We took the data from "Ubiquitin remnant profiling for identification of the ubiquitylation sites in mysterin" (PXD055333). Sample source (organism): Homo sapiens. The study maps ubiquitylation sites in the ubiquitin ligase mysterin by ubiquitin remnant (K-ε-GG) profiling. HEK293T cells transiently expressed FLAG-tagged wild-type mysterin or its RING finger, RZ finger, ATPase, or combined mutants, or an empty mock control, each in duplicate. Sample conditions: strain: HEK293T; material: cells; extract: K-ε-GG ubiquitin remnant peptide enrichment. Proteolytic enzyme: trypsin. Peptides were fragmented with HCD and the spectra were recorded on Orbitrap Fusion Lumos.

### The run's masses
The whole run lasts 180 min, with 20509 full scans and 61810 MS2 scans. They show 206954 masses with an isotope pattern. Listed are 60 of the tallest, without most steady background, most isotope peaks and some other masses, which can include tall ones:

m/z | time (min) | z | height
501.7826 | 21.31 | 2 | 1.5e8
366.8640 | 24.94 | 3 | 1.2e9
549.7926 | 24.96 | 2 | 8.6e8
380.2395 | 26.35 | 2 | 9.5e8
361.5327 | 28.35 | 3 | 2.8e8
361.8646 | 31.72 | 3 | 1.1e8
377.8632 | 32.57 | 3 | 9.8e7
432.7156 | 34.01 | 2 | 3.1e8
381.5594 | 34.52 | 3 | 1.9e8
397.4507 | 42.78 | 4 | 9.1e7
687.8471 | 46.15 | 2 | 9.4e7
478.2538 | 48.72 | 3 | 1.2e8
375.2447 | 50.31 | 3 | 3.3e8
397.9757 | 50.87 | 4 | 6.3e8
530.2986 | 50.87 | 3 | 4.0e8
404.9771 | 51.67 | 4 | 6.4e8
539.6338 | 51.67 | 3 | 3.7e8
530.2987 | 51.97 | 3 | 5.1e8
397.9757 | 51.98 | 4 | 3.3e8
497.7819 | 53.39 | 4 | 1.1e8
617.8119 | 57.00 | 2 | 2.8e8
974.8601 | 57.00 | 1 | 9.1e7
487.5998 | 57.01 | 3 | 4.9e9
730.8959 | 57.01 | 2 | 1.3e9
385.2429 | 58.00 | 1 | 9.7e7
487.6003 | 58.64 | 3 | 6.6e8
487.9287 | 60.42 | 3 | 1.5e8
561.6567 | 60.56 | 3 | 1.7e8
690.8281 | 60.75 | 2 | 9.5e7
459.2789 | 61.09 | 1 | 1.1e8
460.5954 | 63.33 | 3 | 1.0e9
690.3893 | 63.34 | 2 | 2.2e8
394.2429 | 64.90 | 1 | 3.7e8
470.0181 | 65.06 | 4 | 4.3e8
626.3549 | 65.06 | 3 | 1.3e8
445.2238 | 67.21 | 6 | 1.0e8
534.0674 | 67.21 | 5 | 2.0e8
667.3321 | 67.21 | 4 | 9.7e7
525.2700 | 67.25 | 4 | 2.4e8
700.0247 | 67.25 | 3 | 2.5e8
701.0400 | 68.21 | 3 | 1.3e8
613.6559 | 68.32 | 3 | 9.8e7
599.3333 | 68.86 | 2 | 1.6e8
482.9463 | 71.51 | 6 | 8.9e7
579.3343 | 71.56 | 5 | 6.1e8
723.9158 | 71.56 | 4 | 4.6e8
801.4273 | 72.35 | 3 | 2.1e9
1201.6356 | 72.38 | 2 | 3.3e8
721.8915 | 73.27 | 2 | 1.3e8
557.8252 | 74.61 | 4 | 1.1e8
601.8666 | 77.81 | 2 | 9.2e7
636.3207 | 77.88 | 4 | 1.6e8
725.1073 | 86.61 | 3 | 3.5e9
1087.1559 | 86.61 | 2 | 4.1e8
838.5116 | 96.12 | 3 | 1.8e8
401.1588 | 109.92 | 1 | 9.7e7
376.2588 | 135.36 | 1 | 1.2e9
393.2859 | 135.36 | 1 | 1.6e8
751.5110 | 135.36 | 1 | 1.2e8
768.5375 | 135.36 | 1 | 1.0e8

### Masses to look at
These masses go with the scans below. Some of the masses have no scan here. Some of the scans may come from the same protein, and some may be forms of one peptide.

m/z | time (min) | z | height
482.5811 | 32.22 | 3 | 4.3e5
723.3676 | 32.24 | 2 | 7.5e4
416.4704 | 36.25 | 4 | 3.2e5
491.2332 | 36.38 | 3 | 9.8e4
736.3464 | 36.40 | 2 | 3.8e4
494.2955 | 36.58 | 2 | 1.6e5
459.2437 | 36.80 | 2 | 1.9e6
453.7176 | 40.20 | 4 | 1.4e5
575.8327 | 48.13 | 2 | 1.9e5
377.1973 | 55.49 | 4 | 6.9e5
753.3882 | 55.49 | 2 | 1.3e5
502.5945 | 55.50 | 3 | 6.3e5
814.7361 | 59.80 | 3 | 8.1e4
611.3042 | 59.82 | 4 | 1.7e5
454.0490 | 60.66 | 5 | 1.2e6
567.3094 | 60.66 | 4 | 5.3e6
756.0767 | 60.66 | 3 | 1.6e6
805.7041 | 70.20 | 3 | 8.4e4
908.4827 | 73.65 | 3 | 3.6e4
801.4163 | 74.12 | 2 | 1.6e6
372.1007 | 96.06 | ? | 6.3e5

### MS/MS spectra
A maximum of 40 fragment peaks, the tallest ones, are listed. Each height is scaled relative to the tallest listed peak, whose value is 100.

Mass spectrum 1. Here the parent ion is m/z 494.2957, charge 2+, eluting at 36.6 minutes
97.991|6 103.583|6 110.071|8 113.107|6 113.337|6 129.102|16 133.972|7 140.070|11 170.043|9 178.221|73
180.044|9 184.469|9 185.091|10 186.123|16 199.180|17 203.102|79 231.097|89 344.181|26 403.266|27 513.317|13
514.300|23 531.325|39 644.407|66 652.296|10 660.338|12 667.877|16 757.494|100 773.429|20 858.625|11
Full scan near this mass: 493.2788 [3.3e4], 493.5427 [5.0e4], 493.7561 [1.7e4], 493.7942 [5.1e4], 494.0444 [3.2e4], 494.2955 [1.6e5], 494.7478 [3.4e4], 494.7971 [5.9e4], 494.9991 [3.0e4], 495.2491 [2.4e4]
Marked peaks: y1-H2O = 129.10 | a2 = 203.10 | b2 = 231.10 | b3 = 344.18 | y3 = 403.27 | y5-NH3 = 514.30 | y5 = 531.33 | y6 = 644.41 | y7 = 757.49
Sequence: TELLAGQKK, 98%
Source protein: Protein YIPF1 (YIPF1, Q9Y548)

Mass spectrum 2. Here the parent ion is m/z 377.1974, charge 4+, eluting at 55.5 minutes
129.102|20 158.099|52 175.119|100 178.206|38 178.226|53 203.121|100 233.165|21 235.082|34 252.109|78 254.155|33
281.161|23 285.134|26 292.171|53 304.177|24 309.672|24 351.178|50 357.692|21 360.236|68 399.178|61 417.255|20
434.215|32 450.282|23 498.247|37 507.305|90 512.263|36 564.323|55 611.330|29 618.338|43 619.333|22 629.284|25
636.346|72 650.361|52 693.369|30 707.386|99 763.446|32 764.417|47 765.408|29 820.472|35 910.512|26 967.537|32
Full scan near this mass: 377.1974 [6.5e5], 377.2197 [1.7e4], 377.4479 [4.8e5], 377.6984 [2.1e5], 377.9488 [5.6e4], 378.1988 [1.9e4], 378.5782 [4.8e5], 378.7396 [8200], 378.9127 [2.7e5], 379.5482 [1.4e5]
Marked peaks: y1 = 175.12 | a2 = 203.12 | internal VNH = 351.18 | internal NHF = 399.18 | y2 = 417.26 | internal VNHF = 498.25 | internal NHFI = 512.26 | y3 = 564.32 | b5 = 629.28 | y4 = 693.37
Sequence: MVNHFIAEFK(gg)R, 99%
Source protein: Heat shock cognate 71 kDa protein (HSPA8, P11142)

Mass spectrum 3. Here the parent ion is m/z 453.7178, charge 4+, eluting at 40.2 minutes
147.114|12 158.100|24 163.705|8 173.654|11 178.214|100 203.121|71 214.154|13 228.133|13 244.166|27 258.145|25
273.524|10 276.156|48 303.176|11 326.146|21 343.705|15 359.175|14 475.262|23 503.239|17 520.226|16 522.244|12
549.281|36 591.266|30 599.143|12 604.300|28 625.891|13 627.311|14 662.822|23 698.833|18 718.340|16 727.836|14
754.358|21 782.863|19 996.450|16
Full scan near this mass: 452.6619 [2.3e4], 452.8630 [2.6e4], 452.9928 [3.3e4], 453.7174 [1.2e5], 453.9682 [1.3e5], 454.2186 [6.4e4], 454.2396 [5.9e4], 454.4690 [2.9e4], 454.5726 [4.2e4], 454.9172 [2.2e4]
Marked peaks: y1 = 147.11 | a2 = 203.12 | internal VQ = 228.13 | y2-H2O = 258.15 | y2 = 276.16 | b3 = 359.18 | y4 = 520.23 | y5 = 591.27 | y9++ = 627.31 | y10++ = 662.82 | y11-H2O++ = 718.34 | y12-NH3++ = 782.86 | y7 = 996.45
Sequence: MVQEAEKYK(gg)AEDEK, 75%; else MVQEAEK(gg)YKAEDEK, 25%
Positional isomers that this scan does not fully resolve.
Source protein: Heat shock cognate 71 kDa protein (HSPA8, P11142)

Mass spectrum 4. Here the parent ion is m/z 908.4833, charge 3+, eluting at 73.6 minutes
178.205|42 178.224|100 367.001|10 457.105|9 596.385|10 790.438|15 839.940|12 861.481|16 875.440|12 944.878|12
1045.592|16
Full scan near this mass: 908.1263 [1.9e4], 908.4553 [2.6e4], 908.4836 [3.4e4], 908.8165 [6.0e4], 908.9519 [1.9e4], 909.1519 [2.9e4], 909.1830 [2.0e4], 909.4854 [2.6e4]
Marked peaks: y7 = 790.44 | b17++ = 839.94 | y8 = 861.48 | b18++ = 875.44 | y10 = 1045.59
Sequence: KVEHEISEGNVATAAAAALASAATK(gg)AK, 55%; else KVEHEISEGNVATAAAAALASAATKAK(gg), 5%
Positional isomers that this scan does not fully resolve.
Source protein: SWI/SNF complex subunit SMARCC1 (SMARCC1, Q92922), if the peptide is right

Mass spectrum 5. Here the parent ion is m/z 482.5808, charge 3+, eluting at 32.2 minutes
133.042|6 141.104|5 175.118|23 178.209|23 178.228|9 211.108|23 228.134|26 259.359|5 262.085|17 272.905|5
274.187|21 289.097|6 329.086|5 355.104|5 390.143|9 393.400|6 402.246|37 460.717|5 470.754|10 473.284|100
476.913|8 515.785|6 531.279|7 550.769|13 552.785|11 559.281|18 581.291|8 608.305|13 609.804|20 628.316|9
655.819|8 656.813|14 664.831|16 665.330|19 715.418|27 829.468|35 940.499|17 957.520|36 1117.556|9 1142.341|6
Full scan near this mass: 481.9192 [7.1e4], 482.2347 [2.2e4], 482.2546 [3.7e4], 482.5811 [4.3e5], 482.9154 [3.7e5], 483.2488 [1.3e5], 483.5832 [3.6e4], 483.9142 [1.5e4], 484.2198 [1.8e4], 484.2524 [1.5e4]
Marked peaks: C(cam) immonium = 133.04 | y1 = 175.12 | b2-NH3 = 211.11 | b2 = 228.13 | internal TC(cam) = 262.09 | y2 = 274.19 | internal C(cam)Q = 289.10 | internal QTC(cam) = 390.14 | y3 = 402.25 | y7-NH3++ = 470.75 | y4 = 473.28 | precursor-NH3+++ = 476.91 | y8-NH3++ = 550.77 | y8++ = 559.28 | y9++ = 609.80 | y10-H2O++ = 664.83 | y10-NH3++ = 665.33 | y5 = 715.42 | y6 = 829.47 | y7-NH3 = 940.50 | y7 = 957.52 | y8 = 1117.56
Sequence: VQTC(cam)QNK(gg)AQVR, 99%
Source protein: DNA-(apurinic or apyrimidinic site) endonuclease 2 (APEX2, Q9UBZ4)

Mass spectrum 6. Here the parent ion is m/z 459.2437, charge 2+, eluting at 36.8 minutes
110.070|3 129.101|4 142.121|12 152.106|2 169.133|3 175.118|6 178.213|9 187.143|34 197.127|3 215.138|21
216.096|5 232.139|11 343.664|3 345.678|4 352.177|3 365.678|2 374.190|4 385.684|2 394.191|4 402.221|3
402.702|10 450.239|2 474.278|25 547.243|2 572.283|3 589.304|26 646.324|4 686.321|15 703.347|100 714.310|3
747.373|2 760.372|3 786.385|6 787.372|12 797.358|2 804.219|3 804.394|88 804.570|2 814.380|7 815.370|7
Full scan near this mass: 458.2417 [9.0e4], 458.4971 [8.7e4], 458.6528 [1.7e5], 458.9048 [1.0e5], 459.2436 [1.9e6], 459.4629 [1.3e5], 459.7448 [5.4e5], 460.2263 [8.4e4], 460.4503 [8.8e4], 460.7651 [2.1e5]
Marked peaks: y1 = 175.12 | a2 = 187.14 | b2-H2O = 197.13 | b2 = 215.14 | internal TN = 216.10 | y2 = 232.14 | y5-NH3++ = 343.66 | y5++ = 352.18 | y6-NH3++ = 394.19 | y6++ = 402.70 | precursor-H2O++ = 450.24 | y3 = 474.28 | y4-NH3 = 572.28 | y4 = 589.30 | y5-NH3 = 686.32 | y5 = 703.35 | y6-H2O = 786.39 | y6-NH3 = 787.37 | y6 = 804.39
Sequence: ITNDK(gg)GR, 99%
Source protein: Heat shock cognate 71 kDa protein (HSPA8, P11142) (or a close relative)

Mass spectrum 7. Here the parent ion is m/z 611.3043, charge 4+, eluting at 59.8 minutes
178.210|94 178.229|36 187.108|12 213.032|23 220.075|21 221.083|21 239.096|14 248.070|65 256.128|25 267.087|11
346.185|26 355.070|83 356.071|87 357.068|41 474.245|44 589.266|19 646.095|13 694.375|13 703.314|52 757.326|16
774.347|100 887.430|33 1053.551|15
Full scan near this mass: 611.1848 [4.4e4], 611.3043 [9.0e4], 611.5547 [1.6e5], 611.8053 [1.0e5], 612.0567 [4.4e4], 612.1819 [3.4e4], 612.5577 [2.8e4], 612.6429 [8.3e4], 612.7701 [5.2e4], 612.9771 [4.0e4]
Marked peaks: a2 = 220.08 | b2 = 248.07 | y3 = 346.19 | y4 = 474.25 | y5 = 589.27 | y6 = 703.31 | y7-NH3 = 757.33 | y7 = 774.35 | y8 = 887.43
Sequence: SC(cam)VGVFQHGK(gg)VEIIANDQGNR, 90%
Source protein: Heat shock cognate 71 kDa protein (HSPA8, P11142) (or a close relative)

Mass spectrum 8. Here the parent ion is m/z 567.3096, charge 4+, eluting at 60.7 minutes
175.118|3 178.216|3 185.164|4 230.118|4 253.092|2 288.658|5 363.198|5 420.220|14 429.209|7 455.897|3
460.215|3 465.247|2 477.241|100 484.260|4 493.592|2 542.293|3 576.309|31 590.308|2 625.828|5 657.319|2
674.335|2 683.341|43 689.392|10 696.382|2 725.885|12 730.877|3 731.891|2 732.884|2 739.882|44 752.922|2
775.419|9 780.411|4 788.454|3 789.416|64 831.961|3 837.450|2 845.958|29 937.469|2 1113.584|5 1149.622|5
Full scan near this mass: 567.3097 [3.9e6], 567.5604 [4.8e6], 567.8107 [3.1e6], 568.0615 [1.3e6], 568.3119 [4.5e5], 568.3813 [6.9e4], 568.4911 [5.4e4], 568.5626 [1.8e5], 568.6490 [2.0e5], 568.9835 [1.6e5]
Marked peaks: y1 = 175.12 | y5-H2O++ = 230.12 | internal HD = 253.09 | y6++ = 288.66 | y3 = 363.20 | y4 = 420.22 | b3 = 429.21 | b11+++ = 455.90 | y5-NH3 = 460.22 | internal HDIV = 465.25 | y5 = 477.24 | b12+++ = 493.59 | b4 = 542.29 | y6 = 576.31 | b10++ = 625.83 | b5 = 657.32 | b11-H2O++ = 674.34 | b11++ = 683.34 | y7 = 689.39 | b12-H2O++ = 730.88 | b12++ = 739.88 | b13-H2O++ = 780.41 | y8 = 788.45 | b13++ = 789.42 | b14-NH3++ = 837.45 | b14++ = 845.96 | b9 = 1113.58
Sequence: DAK(gg)LDKSQIHDIVLVGGSTR, 99%
Source protein: Heat shock cognate 71 kDa protein (HSPA8, P11142)

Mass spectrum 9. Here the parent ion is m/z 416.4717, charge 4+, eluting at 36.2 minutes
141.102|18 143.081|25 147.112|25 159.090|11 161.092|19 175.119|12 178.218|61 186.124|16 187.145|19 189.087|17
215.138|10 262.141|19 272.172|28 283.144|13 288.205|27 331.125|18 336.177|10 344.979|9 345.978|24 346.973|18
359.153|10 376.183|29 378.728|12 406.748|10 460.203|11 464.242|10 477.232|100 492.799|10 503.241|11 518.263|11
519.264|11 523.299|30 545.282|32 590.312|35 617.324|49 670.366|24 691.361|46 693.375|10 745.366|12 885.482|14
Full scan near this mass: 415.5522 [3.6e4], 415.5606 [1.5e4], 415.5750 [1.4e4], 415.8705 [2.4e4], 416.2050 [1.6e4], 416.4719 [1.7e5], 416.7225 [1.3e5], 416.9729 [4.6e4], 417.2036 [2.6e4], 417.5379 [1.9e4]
Marked peaks: y1 = 147.11 | a2 = 161.09 | b2 = 189.09 | y2 = 262.14 | internal TND = 331.13 | y3-NH3 = 359.15 | y3 = 376.18 | y4-NH3 = 460.20 | y4 = 477.23 | b5 = 503.24 | y5 = 590.31 | y6 = 691.36
Sequence: STGKENK(gg)ITITNDK, 80%; else STGK(gg)ENKITITNDK, 15%
Positional isomers that this scan does not fully resolve.
Source protein: Heat shock cognate 71 kDa protein (HSPA8, P11142) (or a close relative)

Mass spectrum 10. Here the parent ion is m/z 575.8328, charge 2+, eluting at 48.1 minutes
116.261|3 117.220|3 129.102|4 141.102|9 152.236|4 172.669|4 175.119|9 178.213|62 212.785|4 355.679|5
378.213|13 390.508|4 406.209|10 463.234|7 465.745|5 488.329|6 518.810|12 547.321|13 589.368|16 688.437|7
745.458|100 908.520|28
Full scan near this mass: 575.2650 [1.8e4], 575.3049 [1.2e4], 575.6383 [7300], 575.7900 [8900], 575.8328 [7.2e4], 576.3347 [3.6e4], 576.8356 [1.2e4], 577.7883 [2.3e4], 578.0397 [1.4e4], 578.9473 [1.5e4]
Marked peaks: y1 = 175.12 | a2 = 378.21 | b2 = 406.21 | b3 = 463.23 | y5 = 589.37 | y6 = 688.44 | y7 = 745.46 | y8 = 908.52
Sequence: K(gg)YGVTTIVR, 50%; else K(gg)YGVTTLVR, 50%
Mass alone cannot separate the I and L versions.
Source protein: Protein tyrosine phosphatase type IVA 1 (PTP4A1, Q93096) (or a close relative)

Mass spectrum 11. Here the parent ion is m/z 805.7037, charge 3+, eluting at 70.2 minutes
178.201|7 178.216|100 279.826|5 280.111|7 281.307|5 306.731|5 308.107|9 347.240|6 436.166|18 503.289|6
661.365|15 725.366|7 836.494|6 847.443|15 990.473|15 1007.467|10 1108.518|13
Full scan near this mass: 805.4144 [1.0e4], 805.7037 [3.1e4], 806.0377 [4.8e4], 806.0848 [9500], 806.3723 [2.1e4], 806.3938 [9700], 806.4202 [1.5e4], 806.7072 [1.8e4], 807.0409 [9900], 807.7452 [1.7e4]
Marked peaks: a2 = 280.11 | b2 = 308.11 | b3 = 436.17 | y5 = 503.29 | y7 = 661.37 | y8 = 847.44 | y17++ = 990.47 | y9 = 1007.47 | y10 = 1108.52
Sequence: C(cam)FQPK(gg)QEGAFTC(cam)WSAVTGAR, 90%
Source protein: DNA-(apurinic or apyrimidinic site) endonuclease 2 (APEX2, Q9UBZ4)

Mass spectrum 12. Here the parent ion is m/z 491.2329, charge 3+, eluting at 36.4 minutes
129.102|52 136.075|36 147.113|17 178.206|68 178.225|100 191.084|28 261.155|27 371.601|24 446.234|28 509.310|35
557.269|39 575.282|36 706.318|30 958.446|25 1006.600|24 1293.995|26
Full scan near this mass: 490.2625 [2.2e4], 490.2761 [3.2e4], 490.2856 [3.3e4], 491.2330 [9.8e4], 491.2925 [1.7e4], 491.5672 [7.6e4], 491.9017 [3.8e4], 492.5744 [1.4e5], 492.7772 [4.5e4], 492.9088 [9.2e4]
Marked peaks: y1-H2O = 129.10 | Y immonium = 136.08 | y1 = 147.11 | y2 = 261.16 | y4 = 446.23 | y5-H2O = 557.27 | y5 = 575.28 | y6 = 706.32
Sequence: VK(gg)SSYSMENANK, 90%
Source protein: Ubiquitin thioesterase ZRANB1 (ZRANB1, Q9UGI0)

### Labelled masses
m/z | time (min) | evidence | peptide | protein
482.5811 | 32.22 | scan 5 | VQTC(cam)QNK(gg)AQVR | APEX2
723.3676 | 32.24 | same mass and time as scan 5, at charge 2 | VQTC(cam)QNK(gg)AQVR | APEX2
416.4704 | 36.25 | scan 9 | STGKENK(gg)ITITNDK (site uncertain) | HSPA8 (or a close relative)
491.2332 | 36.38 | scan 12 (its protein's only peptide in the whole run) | VK(gg)SSYSMENANK | ZRANB1 (rests on one peptide)
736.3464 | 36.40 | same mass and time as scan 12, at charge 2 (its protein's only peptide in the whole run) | VK(gg)SSYSMENANK | ZRANB1 (rests on one peptide)
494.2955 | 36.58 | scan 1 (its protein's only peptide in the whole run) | TELLAGQKK | YIPF1 (rests on one peptide)
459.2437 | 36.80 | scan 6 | ITNDK(gg)GR | HSPA8 (or a close relative)
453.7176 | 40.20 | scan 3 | MVQEAEKYK(gg)AEDEK (site uncertain) | HSPA8
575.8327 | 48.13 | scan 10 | K(gg)YGVTTIVR (I or L uncertain) | PTP4A1 (or a close relative)
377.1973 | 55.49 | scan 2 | MVNHFIAEFK(gg)R | HSPA8
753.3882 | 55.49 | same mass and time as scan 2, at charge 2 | MVNHFIAEFK(gg)R | HSPA8
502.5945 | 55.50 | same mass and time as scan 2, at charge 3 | MVNHFIAEFK(gg)R | HSPA8
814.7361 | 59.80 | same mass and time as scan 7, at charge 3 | SC(cam)VGVFQHGK(gg)VEIIANDQGNR | HSPA8 (or a close relative)
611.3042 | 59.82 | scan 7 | SC(cam)VGVFQHGK(gg)VEIIANDQGNR | HSPA8 (or a close relative)
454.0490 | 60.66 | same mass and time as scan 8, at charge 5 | DAK(gg)LDKSQIHDIVLVGGSTR | HSPA8
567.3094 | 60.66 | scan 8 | DAK(gg)LDKSQIHDIVLVGGSTR | HSPA8
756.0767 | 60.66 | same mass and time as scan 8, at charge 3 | DAK(gg)LDKSQIHDIVLVGGSTR | HSPA8
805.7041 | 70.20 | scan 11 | C(cam)FQPK(gg)QEGAFTC(cam)WSAVTGAR | APEX2
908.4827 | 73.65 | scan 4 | KVEHEISEGNVATAAAAALASAATK(gg)AK (uncertain) | SMARCC1, if the peptide is right
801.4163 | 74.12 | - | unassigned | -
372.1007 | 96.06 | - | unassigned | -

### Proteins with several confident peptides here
- Scans 2, 3, 6, 7, 8 and 9: 6 peptides of Heat shock cognate 71 kDa protein (HSPA8, P11142). These scans cover residues 16-36, 237-247, 323-342, 494-509 and 518-531 of its 646 residues. 3 of the peptides could also come from a close relative.
- Scans 5 and 11: 2 peptides of DNA-(apurinic or apyrimidinic site) endonuclease 2 (APEX2, Q9UBZ4). These scans cover residues 249-268 and 365-375 of its 518 residues.